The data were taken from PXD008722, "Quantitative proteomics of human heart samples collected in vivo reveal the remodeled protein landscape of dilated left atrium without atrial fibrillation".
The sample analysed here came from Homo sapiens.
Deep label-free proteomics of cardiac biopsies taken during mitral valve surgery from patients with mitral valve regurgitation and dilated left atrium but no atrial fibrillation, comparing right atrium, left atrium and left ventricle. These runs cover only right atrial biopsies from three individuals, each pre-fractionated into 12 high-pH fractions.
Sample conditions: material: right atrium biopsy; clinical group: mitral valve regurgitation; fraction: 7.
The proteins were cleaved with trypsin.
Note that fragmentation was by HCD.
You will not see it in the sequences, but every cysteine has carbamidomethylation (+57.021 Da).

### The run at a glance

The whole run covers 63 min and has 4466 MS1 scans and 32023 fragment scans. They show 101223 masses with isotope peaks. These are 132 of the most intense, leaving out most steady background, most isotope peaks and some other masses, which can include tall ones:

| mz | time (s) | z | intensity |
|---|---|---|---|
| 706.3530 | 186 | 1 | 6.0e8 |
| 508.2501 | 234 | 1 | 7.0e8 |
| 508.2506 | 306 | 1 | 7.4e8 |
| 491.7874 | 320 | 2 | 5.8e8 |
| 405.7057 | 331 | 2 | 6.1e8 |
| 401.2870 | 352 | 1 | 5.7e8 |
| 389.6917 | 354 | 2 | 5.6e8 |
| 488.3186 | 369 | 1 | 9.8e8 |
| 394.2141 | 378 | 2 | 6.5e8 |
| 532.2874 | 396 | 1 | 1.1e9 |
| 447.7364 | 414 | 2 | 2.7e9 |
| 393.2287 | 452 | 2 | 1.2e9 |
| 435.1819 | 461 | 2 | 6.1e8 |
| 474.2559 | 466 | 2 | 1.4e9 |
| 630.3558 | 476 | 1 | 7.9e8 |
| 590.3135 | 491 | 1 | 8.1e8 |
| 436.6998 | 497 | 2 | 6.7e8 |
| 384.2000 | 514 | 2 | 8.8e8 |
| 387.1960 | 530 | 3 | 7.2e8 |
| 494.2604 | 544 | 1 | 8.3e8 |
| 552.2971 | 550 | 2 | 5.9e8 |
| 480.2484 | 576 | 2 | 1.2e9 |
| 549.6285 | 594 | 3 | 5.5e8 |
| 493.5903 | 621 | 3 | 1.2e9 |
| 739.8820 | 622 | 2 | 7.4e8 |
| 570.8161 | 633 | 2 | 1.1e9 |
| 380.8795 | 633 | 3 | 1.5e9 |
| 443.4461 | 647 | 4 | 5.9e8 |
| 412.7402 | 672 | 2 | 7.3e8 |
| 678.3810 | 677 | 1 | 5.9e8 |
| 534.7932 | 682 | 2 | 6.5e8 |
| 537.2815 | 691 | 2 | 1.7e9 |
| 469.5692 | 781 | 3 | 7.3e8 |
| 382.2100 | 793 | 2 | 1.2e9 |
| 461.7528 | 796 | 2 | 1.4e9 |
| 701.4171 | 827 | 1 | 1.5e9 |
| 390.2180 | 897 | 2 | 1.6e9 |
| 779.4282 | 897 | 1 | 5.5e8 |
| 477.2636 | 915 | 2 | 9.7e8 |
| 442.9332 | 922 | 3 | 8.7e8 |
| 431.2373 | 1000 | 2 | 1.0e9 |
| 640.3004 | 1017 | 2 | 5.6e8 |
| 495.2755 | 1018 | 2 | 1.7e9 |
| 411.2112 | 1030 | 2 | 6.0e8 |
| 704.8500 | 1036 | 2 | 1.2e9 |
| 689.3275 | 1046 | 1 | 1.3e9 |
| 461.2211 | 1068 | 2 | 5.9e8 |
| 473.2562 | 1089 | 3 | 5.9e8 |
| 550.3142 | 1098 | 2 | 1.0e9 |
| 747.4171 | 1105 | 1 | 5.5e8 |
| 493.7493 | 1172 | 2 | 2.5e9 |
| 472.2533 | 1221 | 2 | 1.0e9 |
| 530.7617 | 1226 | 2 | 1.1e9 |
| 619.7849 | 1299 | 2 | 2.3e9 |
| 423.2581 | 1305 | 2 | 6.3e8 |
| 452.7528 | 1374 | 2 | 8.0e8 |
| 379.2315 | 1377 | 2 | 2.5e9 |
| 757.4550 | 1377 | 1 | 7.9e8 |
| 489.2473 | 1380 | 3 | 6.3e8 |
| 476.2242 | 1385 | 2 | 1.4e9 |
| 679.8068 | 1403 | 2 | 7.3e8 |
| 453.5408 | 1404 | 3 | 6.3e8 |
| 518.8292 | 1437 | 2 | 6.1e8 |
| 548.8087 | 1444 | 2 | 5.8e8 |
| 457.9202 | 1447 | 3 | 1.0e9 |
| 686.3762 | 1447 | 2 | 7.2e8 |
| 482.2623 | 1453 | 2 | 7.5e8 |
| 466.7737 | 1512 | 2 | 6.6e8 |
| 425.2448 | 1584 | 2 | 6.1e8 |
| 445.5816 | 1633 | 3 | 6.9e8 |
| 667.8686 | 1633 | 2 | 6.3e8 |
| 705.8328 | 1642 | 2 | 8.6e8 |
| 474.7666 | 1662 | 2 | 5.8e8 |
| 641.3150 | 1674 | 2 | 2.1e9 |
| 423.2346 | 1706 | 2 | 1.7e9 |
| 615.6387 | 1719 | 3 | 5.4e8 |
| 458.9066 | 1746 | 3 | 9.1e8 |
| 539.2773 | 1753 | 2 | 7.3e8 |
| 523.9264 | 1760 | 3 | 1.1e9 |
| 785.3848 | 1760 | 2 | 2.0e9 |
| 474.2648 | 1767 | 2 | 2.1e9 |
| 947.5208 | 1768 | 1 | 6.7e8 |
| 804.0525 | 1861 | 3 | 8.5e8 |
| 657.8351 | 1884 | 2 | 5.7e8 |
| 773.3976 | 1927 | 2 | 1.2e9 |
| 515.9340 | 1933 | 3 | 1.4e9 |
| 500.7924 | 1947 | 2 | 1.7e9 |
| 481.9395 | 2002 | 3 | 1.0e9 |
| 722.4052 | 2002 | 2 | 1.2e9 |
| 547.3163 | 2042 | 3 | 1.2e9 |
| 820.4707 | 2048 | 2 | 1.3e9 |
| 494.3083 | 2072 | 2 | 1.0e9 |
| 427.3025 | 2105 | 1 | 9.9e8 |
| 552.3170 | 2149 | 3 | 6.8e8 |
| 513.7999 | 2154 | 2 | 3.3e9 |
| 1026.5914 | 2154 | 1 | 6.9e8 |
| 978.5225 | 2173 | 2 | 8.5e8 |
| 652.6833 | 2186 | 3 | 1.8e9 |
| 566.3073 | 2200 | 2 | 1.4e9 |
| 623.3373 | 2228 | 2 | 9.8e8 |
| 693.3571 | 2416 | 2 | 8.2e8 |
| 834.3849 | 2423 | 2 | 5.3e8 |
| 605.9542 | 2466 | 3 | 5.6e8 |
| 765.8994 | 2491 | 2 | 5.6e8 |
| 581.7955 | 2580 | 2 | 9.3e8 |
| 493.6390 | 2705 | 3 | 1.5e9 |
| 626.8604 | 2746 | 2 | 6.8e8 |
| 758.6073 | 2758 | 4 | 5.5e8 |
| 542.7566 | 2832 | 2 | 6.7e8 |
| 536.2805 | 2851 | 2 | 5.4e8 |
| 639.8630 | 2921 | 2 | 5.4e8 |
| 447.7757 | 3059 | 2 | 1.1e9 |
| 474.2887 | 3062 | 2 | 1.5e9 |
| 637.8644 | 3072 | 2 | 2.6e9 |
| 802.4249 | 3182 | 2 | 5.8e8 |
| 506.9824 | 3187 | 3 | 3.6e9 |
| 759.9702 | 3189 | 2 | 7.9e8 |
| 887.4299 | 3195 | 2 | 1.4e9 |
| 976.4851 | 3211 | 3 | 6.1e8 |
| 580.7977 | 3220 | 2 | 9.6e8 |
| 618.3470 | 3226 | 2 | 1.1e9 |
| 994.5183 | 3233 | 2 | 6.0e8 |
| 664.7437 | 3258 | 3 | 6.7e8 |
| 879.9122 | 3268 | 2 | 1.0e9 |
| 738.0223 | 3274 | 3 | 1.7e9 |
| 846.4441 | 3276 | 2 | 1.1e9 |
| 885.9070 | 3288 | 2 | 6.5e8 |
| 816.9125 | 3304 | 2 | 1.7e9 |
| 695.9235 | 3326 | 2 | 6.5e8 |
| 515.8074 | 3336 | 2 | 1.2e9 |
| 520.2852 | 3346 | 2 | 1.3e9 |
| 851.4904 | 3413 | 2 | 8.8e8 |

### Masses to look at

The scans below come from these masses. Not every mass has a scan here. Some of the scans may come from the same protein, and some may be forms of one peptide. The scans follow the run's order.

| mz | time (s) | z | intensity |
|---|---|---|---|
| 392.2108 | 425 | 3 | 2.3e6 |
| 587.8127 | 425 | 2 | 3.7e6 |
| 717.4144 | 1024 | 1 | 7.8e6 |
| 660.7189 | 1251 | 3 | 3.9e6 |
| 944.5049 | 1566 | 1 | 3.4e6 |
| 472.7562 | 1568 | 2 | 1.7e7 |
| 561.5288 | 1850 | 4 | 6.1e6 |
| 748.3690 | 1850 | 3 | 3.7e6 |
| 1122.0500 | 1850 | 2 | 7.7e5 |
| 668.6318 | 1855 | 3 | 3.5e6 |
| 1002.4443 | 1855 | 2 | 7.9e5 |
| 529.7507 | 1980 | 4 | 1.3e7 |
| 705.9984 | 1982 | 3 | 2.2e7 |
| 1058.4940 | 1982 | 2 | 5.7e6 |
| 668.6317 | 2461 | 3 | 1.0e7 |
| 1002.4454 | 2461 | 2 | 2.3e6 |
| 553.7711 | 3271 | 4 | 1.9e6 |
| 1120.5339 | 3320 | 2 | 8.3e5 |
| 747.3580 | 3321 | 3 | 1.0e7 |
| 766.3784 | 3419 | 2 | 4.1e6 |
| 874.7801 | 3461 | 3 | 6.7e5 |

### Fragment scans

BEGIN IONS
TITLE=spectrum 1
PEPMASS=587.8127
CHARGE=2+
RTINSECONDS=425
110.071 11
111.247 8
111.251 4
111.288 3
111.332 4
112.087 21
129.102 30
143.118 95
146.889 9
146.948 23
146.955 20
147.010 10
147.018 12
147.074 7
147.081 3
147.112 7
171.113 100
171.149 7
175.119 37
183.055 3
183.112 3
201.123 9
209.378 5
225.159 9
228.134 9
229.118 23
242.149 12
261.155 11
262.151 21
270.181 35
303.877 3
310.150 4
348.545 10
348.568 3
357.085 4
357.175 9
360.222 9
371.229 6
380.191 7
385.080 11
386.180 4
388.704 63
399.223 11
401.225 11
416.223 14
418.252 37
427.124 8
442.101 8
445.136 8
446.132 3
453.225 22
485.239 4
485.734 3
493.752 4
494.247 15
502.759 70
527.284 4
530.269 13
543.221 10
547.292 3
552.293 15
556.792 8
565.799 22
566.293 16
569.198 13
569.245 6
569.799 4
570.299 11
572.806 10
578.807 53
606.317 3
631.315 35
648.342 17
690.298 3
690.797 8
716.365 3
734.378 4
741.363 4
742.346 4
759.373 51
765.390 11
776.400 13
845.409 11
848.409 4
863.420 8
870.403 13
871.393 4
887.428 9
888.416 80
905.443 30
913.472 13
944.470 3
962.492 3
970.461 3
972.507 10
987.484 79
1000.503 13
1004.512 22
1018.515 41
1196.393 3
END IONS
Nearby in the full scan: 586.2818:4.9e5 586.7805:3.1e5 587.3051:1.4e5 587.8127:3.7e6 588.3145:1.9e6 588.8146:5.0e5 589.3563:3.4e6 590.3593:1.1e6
Best hit: AVVEQTERSR
Posterior probability: 99%
Source protein: Myosin-6 (MYH6, P13533) (or a close relative)
Explained peaks:
- 175.119: y1
- 262.151: y2
- 418.252: y3
- 547.292: y4
- 648.342: y5
- 776.400: y6
- 388.704: y6^2+
- 905.443: y7
- 453.225: y7^2+
- 1004.512: y8
- 502.759: y8^2+
- 552.293: y9^2+
- 171.113: b2
- 270.181: b3
- 399.223: b4
- 527.284: b5
- 913.472: b8
- 1000.503: b9
- 401.225: y3-NH3
- 530.269: y4-NH3
- 631.315: y5-NH3
- 759.373: y6-NH3
- 380.191: y6-NH3^2+
- 887.428: y7-H2O
- 888.416: y7-NH3
- 987.484: y8-NH3
- 493.752: y8-H2O^2+
- 494.247: y8-NH3^2+
- 143.118: a2
- 371.229: a4
- 972.507: a9
- 578.807: precursor-H2O^2+
- 201.123: int(VE-CO)
- 229.118: int(VE)
- 357.175: int(VEQ)
- 112.087: imm R-NH3

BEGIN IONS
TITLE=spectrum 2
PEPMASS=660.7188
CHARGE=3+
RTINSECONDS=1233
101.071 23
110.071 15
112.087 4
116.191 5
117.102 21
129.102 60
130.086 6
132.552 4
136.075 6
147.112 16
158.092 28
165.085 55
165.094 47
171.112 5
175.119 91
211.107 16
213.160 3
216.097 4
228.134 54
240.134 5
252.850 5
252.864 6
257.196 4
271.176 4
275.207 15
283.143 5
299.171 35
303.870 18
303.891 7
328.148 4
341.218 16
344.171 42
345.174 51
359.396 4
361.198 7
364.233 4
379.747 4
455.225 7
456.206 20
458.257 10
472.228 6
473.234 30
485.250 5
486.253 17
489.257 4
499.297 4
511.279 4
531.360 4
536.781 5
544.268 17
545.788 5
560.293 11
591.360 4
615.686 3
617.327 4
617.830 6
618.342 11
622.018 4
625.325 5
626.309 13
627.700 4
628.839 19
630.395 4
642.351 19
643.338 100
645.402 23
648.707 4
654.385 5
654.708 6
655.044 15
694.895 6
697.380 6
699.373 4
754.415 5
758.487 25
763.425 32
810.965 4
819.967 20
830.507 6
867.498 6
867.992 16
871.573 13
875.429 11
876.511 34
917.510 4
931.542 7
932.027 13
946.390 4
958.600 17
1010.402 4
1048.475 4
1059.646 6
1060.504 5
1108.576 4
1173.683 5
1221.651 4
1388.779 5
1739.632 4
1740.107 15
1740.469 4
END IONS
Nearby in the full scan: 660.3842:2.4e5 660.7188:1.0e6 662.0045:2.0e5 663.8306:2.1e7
Best hit: VQLLHSQNTSLINQKKK picked at isotope +1
Posterior probability: 99%
Source protein: Myosin-6 (MYH6, P13533) (or a close relative)
Explained peaks:
- 147.112: y1
- 275.207: y2
- 531.360: y4
- 645.402: y5
- 758.487: y6
- 379.747: y6^2+
- 871.573: y7
- 958.600: y8
- 1059.646: y9
- 1173.683: y10
- 1388.779: y12
- 694.895: y12^2+
- 763.425: y13^2+
- 819.967: y14^2+
- 876.511: y15^2+
- 228.134: b2
- 341.218: b3
- 591.360: b5
- 511.279: b9^2+
- 1108.576: b10
- 1221.651: b11
- 129.102: y1-H2O
- 130.086: y1-NH3
- 257.196: y2-H2O
- 754.415: y13-H2O^2+
- 810.965: y14-H2O^2+
- 867.498: y15-H2O^2+
- 867.992: y15-NH3^2+
- 932.027: y16-NH3^2+
- 211.107: b2-NH3
- 545.788: b10-H2O^2+
- 654.385: precursor-H2O^3+
- 654.708: precursor-NH3^3+
- 364.233: int(LLH)
- 499.297: int(NQKK)
- 101.071: imm Q
- 110.071: imm H
- 655.044: precursor-NH3^3+ 13C

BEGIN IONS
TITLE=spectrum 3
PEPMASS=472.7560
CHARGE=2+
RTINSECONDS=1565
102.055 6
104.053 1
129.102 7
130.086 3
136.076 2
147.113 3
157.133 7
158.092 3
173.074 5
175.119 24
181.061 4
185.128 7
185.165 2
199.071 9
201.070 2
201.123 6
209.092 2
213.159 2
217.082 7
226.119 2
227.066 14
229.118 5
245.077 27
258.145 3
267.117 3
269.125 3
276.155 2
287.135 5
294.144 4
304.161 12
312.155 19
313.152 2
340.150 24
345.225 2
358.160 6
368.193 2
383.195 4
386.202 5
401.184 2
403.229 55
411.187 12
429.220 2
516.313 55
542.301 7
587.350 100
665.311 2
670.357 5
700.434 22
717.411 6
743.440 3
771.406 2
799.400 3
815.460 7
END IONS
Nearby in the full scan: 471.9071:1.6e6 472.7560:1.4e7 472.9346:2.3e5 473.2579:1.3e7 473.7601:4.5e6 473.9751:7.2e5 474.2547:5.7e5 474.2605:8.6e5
Best hit: EN[Deamidated]IAIVER
Posterior probability: 99%
Source protein: Myosin-6 (MYH6, P13533) (or a close relative)
Explained peaks:
- 175.119: y1
- 304.161: y2
- 403.229: y3
- 516.313: y4
- 587.350: y5
- 700.434: y6
- 815.460: y7
- 245.077: b2
- 358.160: b3
- 158.092: y1-NH3
- 287.135: y2-NH3
- 386.202: y3-NH3
- 227.066: b2-H2O
- 340.150: b3-H2O
- 411.187: b4-H2O
- 102.055: a1
- 217.082: a2
- 157.133: int(IA-CO)
- 185.128: int(IA)
- 185.165: int(IV-CO)
- 201.123: int(N[Deamidated]I-CO)
- 213.159: int(IV)
- 229.118: int(N[Deamidated]I)

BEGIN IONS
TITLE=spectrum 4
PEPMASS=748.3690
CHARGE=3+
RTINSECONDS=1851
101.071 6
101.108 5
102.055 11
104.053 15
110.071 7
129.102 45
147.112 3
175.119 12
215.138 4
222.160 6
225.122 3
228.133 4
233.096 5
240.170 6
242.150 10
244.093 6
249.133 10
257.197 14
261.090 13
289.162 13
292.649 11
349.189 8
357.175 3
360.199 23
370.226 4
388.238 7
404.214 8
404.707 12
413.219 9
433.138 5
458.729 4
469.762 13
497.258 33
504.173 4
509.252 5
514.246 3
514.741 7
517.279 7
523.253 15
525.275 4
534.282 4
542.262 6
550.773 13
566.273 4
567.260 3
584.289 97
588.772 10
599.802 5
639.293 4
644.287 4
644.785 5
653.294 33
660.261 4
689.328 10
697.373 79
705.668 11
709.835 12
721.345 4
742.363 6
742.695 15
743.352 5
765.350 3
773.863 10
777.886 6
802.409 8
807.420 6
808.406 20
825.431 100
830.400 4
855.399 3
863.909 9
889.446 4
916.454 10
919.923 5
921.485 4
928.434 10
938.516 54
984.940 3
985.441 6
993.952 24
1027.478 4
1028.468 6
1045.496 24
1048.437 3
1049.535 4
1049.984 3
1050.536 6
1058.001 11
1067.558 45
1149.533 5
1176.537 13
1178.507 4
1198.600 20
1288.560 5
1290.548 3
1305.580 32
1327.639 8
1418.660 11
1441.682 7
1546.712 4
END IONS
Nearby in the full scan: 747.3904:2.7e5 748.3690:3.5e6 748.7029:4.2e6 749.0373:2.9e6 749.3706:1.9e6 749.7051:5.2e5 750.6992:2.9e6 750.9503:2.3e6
Best hit: KKMEGDLNEMEIQLSHANR
Posterior probability: 99%
Source protein: Myosin-6 (MYH6, P13533) (or a close relative)
Explained peaks:
- 175.119: y1
- 289.162: y2
- 360.199: y3
- 497.258: y4
- 249.133: y4^2+
- 584.289: y5
- 292.649: y5^2+
- 697.373: y6
- 349.189: y6^2+
- 825.431: y7
- 413.219: y7^2+
- 938.516: y8
- 469.762: y8^2+
- 1067.558: y9
- 534.282: y9^2+
- 1198.600: y10
- 599.802: y10^2+
- 1327.639: y11
- 1441.682: y12
- 721.345: y12^2+
- 777.886: y13^2+
- 863.909: y15^2+
- 928.434: y16^2+
- 993.952: y17^2+
- 1058.001: y18^2+
- 705.668: y18^3+
- 257.197: b2
- 129.102: b2^2+
- 388.238: b3
- 517.279: b4
- 689.328: b6
- 802.409: b7
- 916.454: b8
- 458.729: b8^2+
- 1045.496: b9
- 523.253: b9^2+
- 1176.537: b10
- 588.772: b10^2+
- 1305.580: b11
- 653.294: b11^2+
- 1418.660: b12
- 709.835: b12^2+
- 1546.712: b13
- 773.863: b13^2+
- 830.400: b14^2+
- 566.273: y5-H2O
- 567.260: y5-NH3
- 807.420: y7-H2O
- 808.406: y7-NH3
- 404.214: y7-H2O^2+
- 404.707: y7-NH3^2+
- 921.485: y8-NH3
- 1050.536: y9-NH3
- 525.275: y9-H2O^2+
- 855.399: y15-NH3^2+
- 919.923: y16-NH3^2+
- 984.940: y17-H2O^2+
- 985.441: y17-NH3^2+
- 240.170: b2-NH3
- 370.226: b3-H2O
- 1027.478: b9-H2O
- 1028.468: b9-NH3
- 514.246: b9-H2O^2+
- 514.741: b9-NH3^2+
- 1288.560: b11-NH3
- 644.287: b11-H2O^2+
- 644.785: b11-NH3^2+
- 765.350: b13-NH3^2+
- 101.108: a1
- 742.363: precursor-H2O^3+
- 742.695: precursor-NH3^3+
- 228.133: int(LN)
- 233.096: int(ME-CO)
- 242.150: int(IQ)
- 244.093: int(NE)
- 261.090: int(ME)
- 357.175: int(LNE)
- 433.138: int(MEGD)
- 504.173: int(NEME)
- 101.071: imm Q
- 102.055: imm E
- 104.053: imm M
- 110.071: imm H

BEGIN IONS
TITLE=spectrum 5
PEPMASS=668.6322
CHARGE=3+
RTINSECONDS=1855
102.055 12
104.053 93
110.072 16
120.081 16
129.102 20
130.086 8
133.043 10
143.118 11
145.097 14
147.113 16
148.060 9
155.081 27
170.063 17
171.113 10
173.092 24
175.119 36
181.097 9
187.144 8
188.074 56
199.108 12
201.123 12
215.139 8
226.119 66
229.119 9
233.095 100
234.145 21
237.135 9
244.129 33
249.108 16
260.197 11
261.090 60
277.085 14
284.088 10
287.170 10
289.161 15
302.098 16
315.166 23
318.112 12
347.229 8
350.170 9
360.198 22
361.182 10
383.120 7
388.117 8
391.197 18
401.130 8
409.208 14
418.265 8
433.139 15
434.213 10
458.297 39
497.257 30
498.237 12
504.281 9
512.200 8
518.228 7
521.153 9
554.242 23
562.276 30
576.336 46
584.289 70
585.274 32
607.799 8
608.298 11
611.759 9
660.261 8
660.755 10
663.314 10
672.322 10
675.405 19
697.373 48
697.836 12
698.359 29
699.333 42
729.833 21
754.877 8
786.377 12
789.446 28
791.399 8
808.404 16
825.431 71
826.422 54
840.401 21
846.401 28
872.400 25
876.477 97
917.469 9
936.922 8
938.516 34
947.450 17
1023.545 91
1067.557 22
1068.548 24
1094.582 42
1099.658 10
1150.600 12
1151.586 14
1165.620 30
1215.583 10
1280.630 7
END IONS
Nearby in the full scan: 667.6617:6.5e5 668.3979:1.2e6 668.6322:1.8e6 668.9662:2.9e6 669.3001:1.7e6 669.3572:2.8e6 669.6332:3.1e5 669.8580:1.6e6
Against scan 4, the neutral mass is about 239.21 Da lighter. The peaks in common include scan 4's y2, y3, y4, y5, y6, y7, y8 and y9.
Best hit: MEGDLN[Deamidated]EM[Oxidation]EIQLSHANR
Posterior probability: 98%
Source protein: Myosin-6 (MYH6, P13533) (or a close relative)
Explained peaks:
- 175.119: y1
- 289.161: y2
- 360.198: y3
- 497.257: y4
- 584.289: y5
- 697.373: y6
- 825.431: y7
- 938.516: y8
- 1067.557: y9
- 607.799: y10^2+
- 672.322: y11^2+
- 729.833: y12^2+
- 786.377: y13^2+
- 872.400: y15^2+
- 936.922: y16^2+
- 261.090: b2
- 318.112: b3
- 433.139: b4
- 808.404: y7-NH3
- 1150.600: y10-CH4SO
- 663.314: y11-H2O^2+
- 697.836: y12-CH4SO^2+
- 840.401: y15-CH4SO^2+
- 233.095: a2
- 284.088: int(EGD-H2O)
- 302.098: int(EGD)
- 518.228: int(M[Oxidation]EIQ)
- 521.153: int(N[Deamidated]EM[Oxidation]E)
- 102.055: imm E
- 104.053: imm M
- 110.072: imm H
- 608.298: y10^2+ 13C

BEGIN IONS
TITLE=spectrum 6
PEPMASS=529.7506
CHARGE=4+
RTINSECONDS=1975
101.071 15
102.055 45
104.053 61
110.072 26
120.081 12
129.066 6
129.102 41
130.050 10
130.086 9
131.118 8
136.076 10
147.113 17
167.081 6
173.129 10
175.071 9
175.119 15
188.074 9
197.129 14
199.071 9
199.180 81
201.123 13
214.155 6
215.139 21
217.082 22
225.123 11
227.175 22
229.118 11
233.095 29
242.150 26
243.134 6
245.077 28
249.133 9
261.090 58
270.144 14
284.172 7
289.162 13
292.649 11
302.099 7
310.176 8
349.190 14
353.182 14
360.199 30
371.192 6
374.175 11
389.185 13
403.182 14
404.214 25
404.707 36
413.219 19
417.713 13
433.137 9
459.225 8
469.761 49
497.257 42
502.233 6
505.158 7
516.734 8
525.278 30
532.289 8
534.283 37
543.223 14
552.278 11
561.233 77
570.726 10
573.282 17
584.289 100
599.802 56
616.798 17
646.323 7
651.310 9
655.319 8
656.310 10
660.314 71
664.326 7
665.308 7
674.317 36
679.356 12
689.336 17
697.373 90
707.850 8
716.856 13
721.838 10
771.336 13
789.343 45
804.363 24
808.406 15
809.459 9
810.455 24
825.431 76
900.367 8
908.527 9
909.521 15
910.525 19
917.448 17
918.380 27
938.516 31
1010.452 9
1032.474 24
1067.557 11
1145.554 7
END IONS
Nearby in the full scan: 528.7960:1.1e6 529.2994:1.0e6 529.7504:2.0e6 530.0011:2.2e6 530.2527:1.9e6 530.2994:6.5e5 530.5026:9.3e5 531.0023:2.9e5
Against scan 5, this peptide measures about 112.10 Da heavier. Shared peaks include scan 5's y2, y3, y4, y5, y6, y7, y8 and y9.
Best hit: KMEGDLN[Deamidated]EMEIQLSHANR
Posterior probability: 99%
Source protein: Myosin-6 (MYH6, P13533) (or a close relative)
Explained peaks:
- 175.119: y1
- 289.162: y2
- 360.199: y3
- 497.257: y4
- 249.133: y4^2+
- 584.289: y5
- 292.649: y5^2+
- 697.373: y6
- 349.190: y6^2+
- 825.431: y7
- 413.219: y7^2+
- 938.516: y8
- 469.761: y8^2+
- 1067.557: y9
- 534.283: y9^2+
- 599.802: y10^2+
- 664.326: y11^2+
- 721.838: y12^2+
- 389.185: b3
- 561.233: b5
- 674.317: b6
- 789.343: b7
- 918.380: b8
- 679.356: y6-H2O
- 808.406: y7-NH3
- 404.214: y7-H2O^2+
- 404.707: y7-NH3^2+
- 525.278: y9-H2O^2+
- 655.319: y11-H2O^2+
- 543.223: b5-H2O
- 656.310: b6-H2O
- 771.336: b7-H2O
- 646.323: a6
- 173.129: int(LS-CO)
- 201.123: int(LS)
- 214.155: int(IQ-CO)
- 215.139: int(EI-CO)
- 217.082: int(N[Deamidated]E-CO)
- 225.123: int(EI-H2O)
- 229.118: int(DL)
- 233.095: int(ME-CO)
- 242.150: int(IQ)
- 243.134: int(EI)
- 245.077: int(N[Deamidated]E)
- 261.090: int(ME)
- 302.099: int(EGD)
- 353.182: int(EIQ-H2O)
- 371.192: int(EIQ)
- 374.175: int(MEI)
- 433.137: int(MEGD)
- 502.233: int(MEIQ)
- 505.158: int(N[Deamidated]EME)
- 101.071: imm Q
- 102.055: imm E
- 104.053: imm M
- 110.072: imm H

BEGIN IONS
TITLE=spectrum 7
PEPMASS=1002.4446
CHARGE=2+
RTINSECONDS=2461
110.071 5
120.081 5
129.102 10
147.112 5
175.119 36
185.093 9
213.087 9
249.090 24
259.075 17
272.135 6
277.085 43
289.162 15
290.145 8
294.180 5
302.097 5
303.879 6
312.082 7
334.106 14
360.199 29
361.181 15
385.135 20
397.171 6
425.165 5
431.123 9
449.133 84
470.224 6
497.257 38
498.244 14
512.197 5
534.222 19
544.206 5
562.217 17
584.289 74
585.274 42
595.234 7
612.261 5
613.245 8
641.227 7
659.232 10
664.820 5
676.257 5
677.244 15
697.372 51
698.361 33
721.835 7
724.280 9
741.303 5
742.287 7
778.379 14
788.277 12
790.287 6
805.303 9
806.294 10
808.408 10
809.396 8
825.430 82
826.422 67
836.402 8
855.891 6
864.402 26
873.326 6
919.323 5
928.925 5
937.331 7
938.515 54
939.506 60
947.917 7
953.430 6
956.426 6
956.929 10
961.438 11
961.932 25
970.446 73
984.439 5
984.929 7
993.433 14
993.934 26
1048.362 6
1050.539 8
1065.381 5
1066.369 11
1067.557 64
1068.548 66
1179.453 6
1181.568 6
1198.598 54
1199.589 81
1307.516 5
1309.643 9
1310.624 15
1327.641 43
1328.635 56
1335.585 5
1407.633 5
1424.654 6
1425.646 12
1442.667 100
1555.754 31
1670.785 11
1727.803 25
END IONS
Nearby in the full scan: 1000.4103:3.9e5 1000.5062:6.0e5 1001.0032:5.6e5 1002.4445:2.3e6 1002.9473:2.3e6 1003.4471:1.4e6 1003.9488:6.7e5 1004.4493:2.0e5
Same neutral mass as scan 5, at another charge, but 10 min later. A modification may sit on another residue here, which would move the fragments between the two sites. The peaks in common include scan 5's y2, y3, y4, y5, y6, y7, y8 and y9.
Best hit: M[Oxidation]EGDLN[Deamidated]EMEIQLSHANR
Posterior probability: 99%
Source protein: Myosin-6 (MYH6, P13533) (or a close relative)
Explained peaks:
- 175.119: y1
- 289.162: y2
- 360.199: y3
- 497.257: y4
- 584.289: y5
- 697.372: y6
- 825.430: y7
- 938.515: y8
- 1067.557: y9
- 1198.598: y10
- 1327.641: y11
- 1442.667: y12
- 721.835: y12^2+
- 1555.754: y13
- 778.379: y13^2+
- 1670.785: y14
- 1727.803: y15
- 864.402: y15^2+
- 928.925: y16^2+
- 277.085: b2
- 334.106: b3
- 449.133: b4
- 562.217: b5
- 677.244: b6
- 806.294: b7
- 937.331: b8
- 1066.369: b9
- 1179.453: b10
- 1307.516: b11
- 272.135: y2-NH3
- 808.408: y7-NH3
- 1050.539: y9-NH3
- 1181.568: y10-NH3
- 1310.624: y11-NH3
- 1424.654: y12-H2O
- 1425.646: y12-NH3
- 855.891: y15-NH3^2+
- 213.087: b2-CH4SO
- 259.075: b2-H2O
- 385.135: b4-CH4SO
- 431.123: b4-H2O
- 544.206: b5-H2O
- 613.245: b6-CH4SO
- 659.232: b6-H2O
- 742.287: b7-CH4SO
- 788.277: b7-H2O
- 873.326: b8-CH4SO
- 919.323: b8-H2O
- 1048.362: b9-H2O
- 249.090: a2
- 534.222: a5
- 970.446: precursor-CH4SO^2+
- 993.433: precursor-H2O^2+
- 993.934: precursor-NH3^2+
- 302.097: int(EGD)
- 110.071: imm H
- 1328.635: y11 13C

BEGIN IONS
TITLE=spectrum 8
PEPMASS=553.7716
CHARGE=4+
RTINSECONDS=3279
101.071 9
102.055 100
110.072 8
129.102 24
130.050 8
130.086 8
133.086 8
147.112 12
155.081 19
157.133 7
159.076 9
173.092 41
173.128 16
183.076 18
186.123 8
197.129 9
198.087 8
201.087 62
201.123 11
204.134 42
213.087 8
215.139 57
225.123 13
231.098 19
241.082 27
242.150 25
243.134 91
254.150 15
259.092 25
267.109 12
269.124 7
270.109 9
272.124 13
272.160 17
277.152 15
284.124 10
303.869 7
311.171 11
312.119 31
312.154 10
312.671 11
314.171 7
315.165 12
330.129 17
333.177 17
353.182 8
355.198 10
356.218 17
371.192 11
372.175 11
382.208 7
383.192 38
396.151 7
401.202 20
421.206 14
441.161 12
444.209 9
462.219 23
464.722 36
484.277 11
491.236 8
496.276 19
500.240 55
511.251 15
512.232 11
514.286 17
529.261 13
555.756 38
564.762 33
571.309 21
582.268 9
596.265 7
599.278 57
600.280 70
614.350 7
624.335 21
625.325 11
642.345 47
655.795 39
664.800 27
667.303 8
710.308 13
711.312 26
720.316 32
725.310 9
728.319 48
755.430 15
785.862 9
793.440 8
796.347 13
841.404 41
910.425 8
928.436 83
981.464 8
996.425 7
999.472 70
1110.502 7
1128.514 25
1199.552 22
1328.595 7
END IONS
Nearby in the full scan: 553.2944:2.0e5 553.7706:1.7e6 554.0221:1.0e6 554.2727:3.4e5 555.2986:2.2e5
Best hit: LELQSALEEAEASLEHEEGK
Posterior probability: 99%
Source protein: Myosin-6 (MYH6, P13533)
Explained peaks:
- 147.112: y1
- 204.134: y2
- 333.177: y3
- 462.219: y4
- 599.278: y5
- 728.319: y6
- 841.404: y7
- 421.206: y7^2+
- 928.436: y8
- 464.722: y8^2+
- 999.472: y9
- 500.240: y9^2+
- 1128.514: y10
- 564.762: y10^2+
- 1199.552: y11
- 600.280: y11^2+
- 1328.595: y12
- 664.800: y12^2+
- 785.862: y14^2+
- 243.134: b2
- 356.218: b3
- 484.277: b4
- 571.309: b5
- 642.345: b6
- 755.430: b7
- 129.102: y1-H2O
- 130.086: y1-NH3
- 186.123: y2-H2O
- 315.165: y3-H2O
- 444.209: y4-H2O
- 710.308: y6-H2O
- 910.425: y8-H2O
- 981.464: y9-H2O
- 491.236: y9-H2O^2+
- 1110.502: y10-H2O
- 555.756: y10-H2O^2+
- 655.795: y12-H2O^2+
- 720.316: y13-H2O^2+
- 225.123: b2-H2O
- 624.335: b6-H2O
- 215.139: a2
- 614.350: a6
- 159.076: int(SA)
- 173.092: int(EA-CO)
- 173.128: int(SL-CO)
- 183.076: int(EA-H2O)
- 201.087: int(EA)
- 201.123: int(SL)
- 231.098: int(EE-CO)
- 241.082: int(EE-H2O)
- 242.150: int(LQ)
- 254.150: int(SAL-H2O)
- 259.092: int(EE)
- 267.109: int(EH)
- 272.124: int(AEA)
- 272.160: int(SAL)
- 312.119: int(EEA-H2O)
- 314.171: int(ALE)
- 330.129: int(EEA)
- 353.182: int(ELQ-H2O)
- 371.192: int(ELQ)
- 372.175: int(LEE)
- 396.151: int(EHE)
- 401.202: int(SALE)
- 101.071: imm Q
- 102.055: imm E
- 110.072: imm H

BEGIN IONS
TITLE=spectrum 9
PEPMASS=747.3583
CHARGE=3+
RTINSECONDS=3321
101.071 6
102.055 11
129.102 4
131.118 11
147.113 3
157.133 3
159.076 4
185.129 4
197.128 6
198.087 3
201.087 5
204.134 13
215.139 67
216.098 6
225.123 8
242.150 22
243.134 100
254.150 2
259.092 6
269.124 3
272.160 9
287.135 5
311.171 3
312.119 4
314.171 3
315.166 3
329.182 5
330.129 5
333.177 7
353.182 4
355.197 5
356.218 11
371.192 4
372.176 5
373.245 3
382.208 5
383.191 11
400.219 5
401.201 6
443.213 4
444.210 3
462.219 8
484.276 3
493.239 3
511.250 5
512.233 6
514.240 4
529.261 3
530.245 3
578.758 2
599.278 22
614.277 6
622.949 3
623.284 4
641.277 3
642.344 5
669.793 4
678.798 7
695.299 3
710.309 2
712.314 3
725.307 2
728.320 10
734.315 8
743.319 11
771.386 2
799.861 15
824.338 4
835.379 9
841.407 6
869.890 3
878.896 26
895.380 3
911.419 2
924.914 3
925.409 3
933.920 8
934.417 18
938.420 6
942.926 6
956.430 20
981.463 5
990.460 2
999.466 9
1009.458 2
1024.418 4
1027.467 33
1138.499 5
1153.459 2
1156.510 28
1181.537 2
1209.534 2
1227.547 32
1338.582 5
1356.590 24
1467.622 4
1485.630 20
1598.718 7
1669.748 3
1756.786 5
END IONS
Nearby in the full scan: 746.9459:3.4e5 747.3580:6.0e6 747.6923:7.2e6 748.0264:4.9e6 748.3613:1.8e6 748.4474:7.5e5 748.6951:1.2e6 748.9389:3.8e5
Relative to scan 8, this peptide measures about 28.00 Da heavier. The peaks in common include scan 8's b6, y1, y2, y3, y4, y5, y6 and y7. Shifted by that mass, divided by the ion's charge: that scan's y8 to 956.430, y9 to 1027.467, y9^2+ to 514.240, y10 to 1156.510, y10^2+ to 578.758.
Best hit: LELQSALEEAEAS[Formyl]LEHEEGK
Posterior probability: 90%
Source protein: Myosin-6 (MYH6, P13533)
Explained peaks:
- 147.113: y1
- 204.134: y2
- 333.177: y3
- 462.219: y4
- 599.278: y5
- 728.320: y6
- 841.407: y7
- 956.430: y8
- 1027.467: y9
- 514.240: y9^2+
- 1156.510: y10
- 578.758: y10^2+
- 1227.547: y11
- 614.277: y11^2+
- 1356.590: y12
- 678.798: y12^2+
- 1485.630: y13
- 743.319: y13^2+
- 1598.718: y14
- 799.861: y14^2+
- 1669.748: y15
- 835.379: y15^2+
- 1756.786: y16
- 878.896: y16^2+
- 942.926: y17^2+
- 999.466: y18^2+
- 243.134: b2
- 356.218: b3
- 484.276: b4
- 642.344: b6
- 129.102: y1-H2O
- 315.166: y3-H2O
- 444.210: y4-H2O
- 710.309: y6-H2O
- 938.420: y8-H2O
- 1009.458: y9-H2O
- 1138.499: y10-H2O
- 1209.534: y11-H2O
- 1338.582: y12-H2O
- 669.793: y12-H2O^2+
- 1467.622: y13-H2O
- 734.315: y13-H2O^2+
- 869.890: y16-H2O^2+
- 933.920: y17-H2O^2+
- 934.417: y17-NH3^2+
- 990.460: y18-H2O^2+
- 225.123: b2-H2O
- 215.139: a2
- 157.133: int(AL-CO)
- 159.076: int(SA)
- 185.129: int(AL)
- 198.087: int(QS-H2O)
- 201.087: int(EA)
- 216.098: int(QS)
- 242.150: int(LQ)
- 254.150: int(SAL-H2O)
- 259.092: int(EE)
- 269.124: int(QSA-H2O)
- 272.160: int(SAL)
- 287.135: int(QSA)
- 311.171: int(LQS-H2O)
- 312.119: int(EEA-H2O)
- 314.171: int(ALE)
- 329.182: int(LQS)
- 330.129: int(EEA)
- 353.182: int(ELQ-H2O)
- 371.192: int(ELQ)
- 372.176: int(LEE)
- 400.219: int(LQSA)
- 401.201: int(SALE)
- 443.213: int(ALEE)
- 101.071: imm Q
- 102.055: imm E

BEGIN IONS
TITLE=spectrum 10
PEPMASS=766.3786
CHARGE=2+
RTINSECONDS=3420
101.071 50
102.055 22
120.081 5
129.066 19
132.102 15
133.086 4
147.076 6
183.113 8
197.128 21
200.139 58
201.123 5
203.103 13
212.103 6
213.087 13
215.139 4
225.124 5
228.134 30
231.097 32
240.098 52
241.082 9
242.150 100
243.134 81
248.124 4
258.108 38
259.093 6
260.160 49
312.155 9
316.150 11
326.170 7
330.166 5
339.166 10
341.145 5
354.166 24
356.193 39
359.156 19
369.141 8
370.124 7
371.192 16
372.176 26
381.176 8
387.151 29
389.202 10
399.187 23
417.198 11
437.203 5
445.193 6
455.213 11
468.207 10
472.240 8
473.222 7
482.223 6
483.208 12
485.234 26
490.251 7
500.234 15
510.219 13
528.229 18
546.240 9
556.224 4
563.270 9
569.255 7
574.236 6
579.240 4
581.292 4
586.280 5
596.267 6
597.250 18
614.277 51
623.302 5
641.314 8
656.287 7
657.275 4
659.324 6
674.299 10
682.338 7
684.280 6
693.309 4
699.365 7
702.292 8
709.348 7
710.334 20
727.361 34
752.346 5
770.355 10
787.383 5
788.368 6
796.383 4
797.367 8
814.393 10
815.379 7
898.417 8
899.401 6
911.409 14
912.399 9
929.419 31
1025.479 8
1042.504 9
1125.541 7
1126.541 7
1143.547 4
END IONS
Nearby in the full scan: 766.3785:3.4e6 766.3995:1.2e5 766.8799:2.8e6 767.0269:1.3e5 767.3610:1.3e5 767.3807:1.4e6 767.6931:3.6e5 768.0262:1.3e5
Best hit: NLQEEISDLTEQL
Posterior probability: 50%
Close rivals: NLQEEISDLTEQI, 50%
Source protein: Myosin-6 (MYH6, P13533) (or a close relative)
Explained peaks for the first candidate:
- 132.102: y1
- 260.160: y2
- 389.202: y3
- 490.251: y4
- 228.134: b2
- 356.193: b3
- 485.234: b4
- 614.277: b5
- 727.361: b6
- 814.393: b7
- 929.419: b8
- 1042.504: b9
- 1143.547: b10
- 242.150: y2-H2O
- 243.134: y2-NH3
- 371.192: y3-H2O
- 372.176: y3-NH3
- 472.240: y4-H2O
- 473.222: y4-NH3
- 787.383: y7-H2O
- 788.368: y7-NH3
- 339.166: b3-NH3
- 468.207: b4-NH3
- 596.267: b5-H2O
- 597.250: b5-NH3
- 709.348: b6-H2O
- 710.334: b6-NH3
- 796.383: b7-H2O
- 797.367: b7-NH3
- 911.409: b8-H2O
- 912.399: b8-NH3
- 1025.479: b9-NH3
- 1125.541: b10-H2O
- 200.139: a2
- 586.280: a5
- 699.365: a6
- 183.113: int(IS-H2O)
- 197.128: int(LT-H2O)
- 201.123: int(IS)
- 203.103: int(TE-CO)
- 213.087: int(TE-H2O)
- 215.139: int(LT)
- 231.097: int(TE)
- 240.098: int(QE-H2O)
- 241.082: int(EE-H2O)
- 258.108: int(QE)
- 259.093: int(EE)
- 312.155: int(EIS-H2O)
- 316.150: int(ISD)
- 330.166: int(EIS)
- 341.145: int(TEQ-H2O)
- 359.156: int(TEQ)
- 369.141: int(QEE-H2O)
- 387.151: int(QEE)
- 417.198: int(SDLT)
- 445.193: int(EISD)
- 500.234: int(LQEE)
- 101.071: imm Q
- 102.055: imm E
- 1126.541: b10-H2O 13C

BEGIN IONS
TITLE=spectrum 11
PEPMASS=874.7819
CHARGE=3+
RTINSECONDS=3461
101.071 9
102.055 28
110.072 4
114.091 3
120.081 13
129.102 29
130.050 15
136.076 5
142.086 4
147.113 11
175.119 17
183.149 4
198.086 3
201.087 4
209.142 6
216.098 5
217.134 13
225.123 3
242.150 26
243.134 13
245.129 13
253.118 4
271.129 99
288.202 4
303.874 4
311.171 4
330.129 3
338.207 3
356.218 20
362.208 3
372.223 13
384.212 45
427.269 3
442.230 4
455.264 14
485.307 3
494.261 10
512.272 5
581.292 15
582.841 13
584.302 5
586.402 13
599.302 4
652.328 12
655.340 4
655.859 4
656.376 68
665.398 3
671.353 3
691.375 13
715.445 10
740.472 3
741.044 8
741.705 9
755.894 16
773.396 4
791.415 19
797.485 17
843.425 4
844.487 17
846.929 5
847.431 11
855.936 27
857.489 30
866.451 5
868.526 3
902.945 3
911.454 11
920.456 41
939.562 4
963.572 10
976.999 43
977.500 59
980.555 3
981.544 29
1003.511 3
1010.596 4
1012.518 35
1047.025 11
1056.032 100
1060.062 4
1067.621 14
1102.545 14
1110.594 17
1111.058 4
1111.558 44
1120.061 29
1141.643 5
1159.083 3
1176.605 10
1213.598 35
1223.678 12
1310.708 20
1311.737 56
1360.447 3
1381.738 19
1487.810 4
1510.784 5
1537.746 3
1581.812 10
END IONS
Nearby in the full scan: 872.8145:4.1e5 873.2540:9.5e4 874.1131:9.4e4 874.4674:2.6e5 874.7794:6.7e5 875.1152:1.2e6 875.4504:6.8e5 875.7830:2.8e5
Relative to scan 9, this peptide measures about 382.27 Da heavier. Moved by the same mass: scan 9's y2 to 586.402 (y5 here), y3 to 715.445 (y6 here), y4 to 844.487 (y7 here), y5 to 981.544 (y8 here), y6 to 1110.594 (y9 here).
Best hit: [Formyl]-LELQSALEEAEASLEHEEGKILR
Posterior probability: 80%
Source protein: Myosin-6 (MYH6, P13533), if the peptide is right
Explained peaks:
- 175.119: y1
- 288.202: y2
- 586.402: y5
- 715.445: y6
- 844.487: y7
- 981.544: y8
- 1110.594: y9
- 1223.678: y10
- 1310.708: y11
- 655.859: y11^2+
- 1381.738: y12
- 691.375: y12^2+
- 1510.784: y13
- 755.894: y13^2+
- 1581.812: y14
- 791.415: y14^2+
- 855.936: y15^2+
- 920.456: y16^2+
- 976.999: y17^2+
- 1012.518: y18^2+
- 1056.032: y19^2+
- 1120.061: y20^2+
- 1176.605: y21^2+
- 142.086: b1
- 271.129: b2
- 384.212: b3
- 512.272: b4
- 599.302: b5
- 846.929: y15-H2O^2+
- 911.454: y16-H2O^2+
- 1003.511: y18-H2O^2+
- 1047.025: y19-H2O^2+
- 1111.058: y20-H2O^2+
- 1111.558: y20-NH3^2+
- 253.118: b2-H2O
- 494.261: b4-H2O
- 581.292: b5-H2O
- 652.328: b6-H2O
- 114.091: a1
- 243.134: a2
- 356.218: a3
- 198.086: int(QS-H2O)
- 201.087: int(EA)
- 216.098: int(QS)
- 242.150: int(LQ)
- 330.129: int(EEA)
- 101.071: imm Q
- 102.055: imm E
- 110.072: imm H
- 977.500: y17^2+ 13C

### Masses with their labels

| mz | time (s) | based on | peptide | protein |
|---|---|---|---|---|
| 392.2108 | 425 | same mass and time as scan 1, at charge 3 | AVVEQTERSR | MYH6 (or a close relative) |
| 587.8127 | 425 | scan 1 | AVVEQTERSR | MYH6 (or a close relative) |
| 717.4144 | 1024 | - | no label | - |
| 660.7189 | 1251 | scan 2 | VQLLHSQNTSLINQKKK picked at isotope +1 | MYH6 (or a close relative) |
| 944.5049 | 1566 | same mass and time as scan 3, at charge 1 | EN[Deamidated]IAIVER | MYH6 (or a close relative) |
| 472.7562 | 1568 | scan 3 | EN[Deamidated]IAIVER | MYH6 (or a close relative) |
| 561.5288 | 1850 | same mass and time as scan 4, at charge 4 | KKMEGDLNEMEIQLSHANR | MYH6 (or a close relative) |
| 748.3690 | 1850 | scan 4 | KKMEGDLNEMEIQLSHANR | MYH6 (or a close relative) |
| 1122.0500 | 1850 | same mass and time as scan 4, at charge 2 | KKMEGDLNEMEIQLSHANR | MYH6 (or a close relative) |
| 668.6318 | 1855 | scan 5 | MEGDLN[Deamidated]EM[Oxidation]EIQLSHANR | MYH6 (or a close relative) |
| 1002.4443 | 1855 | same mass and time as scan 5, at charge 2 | MEGDLN[Deamidated]EM[Oxidation]EIQLSHANR | MYH6 (or a close relative) |
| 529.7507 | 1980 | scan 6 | KMEGDLN[Deamidated]EMEIQLSHANR | MYH6 (or a close relative) |
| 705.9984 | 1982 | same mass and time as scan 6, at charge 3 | KMEGDLN[Deamidated]EMEIQLSHANR | MYH6 (or a close relative) |
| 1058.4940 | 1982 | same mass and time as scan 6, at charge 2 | KMEGDLN[Deamidated]EMEIQLSHANR | MYH6 (or a close relative) |
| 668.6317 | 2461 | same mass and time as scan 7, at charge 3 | M[Oxidation]EGDLN[Deamidated]EMEIQLSHANR | MYH6 (or a close relative) |
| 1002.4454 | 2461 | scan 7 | M[Oxidation]EGDLN[Deamidated]EMEIQLSHANR | MYH6 (or a close relative) |
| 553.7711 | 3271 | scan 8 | LELQSALEEAEASLEHEEGK | MYH6 |
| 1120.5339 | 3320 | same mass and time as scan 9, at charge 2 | LELQSALEEAEAS[Formyl]LEHEEGK | MYH6 |
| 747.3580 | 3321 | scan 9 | LELQSALEEAEAS[Formyl]LEHEEGK | MYH6 |
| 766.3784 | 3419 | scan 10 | NLQEEISDLTEQL (I or L uncertain) | MYH6 (or a close relative) |
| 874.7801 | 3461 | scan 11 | [Formyl]-LELQSALEEAEASLEHEEGKILR (uncertain) | MYH6, if the peptide is right |

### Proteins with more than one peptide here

- Scans 1, 2, 3, 4, 5, 6, 7, 8, 9 and 10: 8 peptides of Myosin-6 (MYH6, P13533). These scans cover residues 1506-1518, 1540-1559, 1618-1636, 1671-1678, 1692-1701 and 1715-1731 of its 1939 residues. 7 of the peptides could also come from a close relative. Scan 11 may belong here too.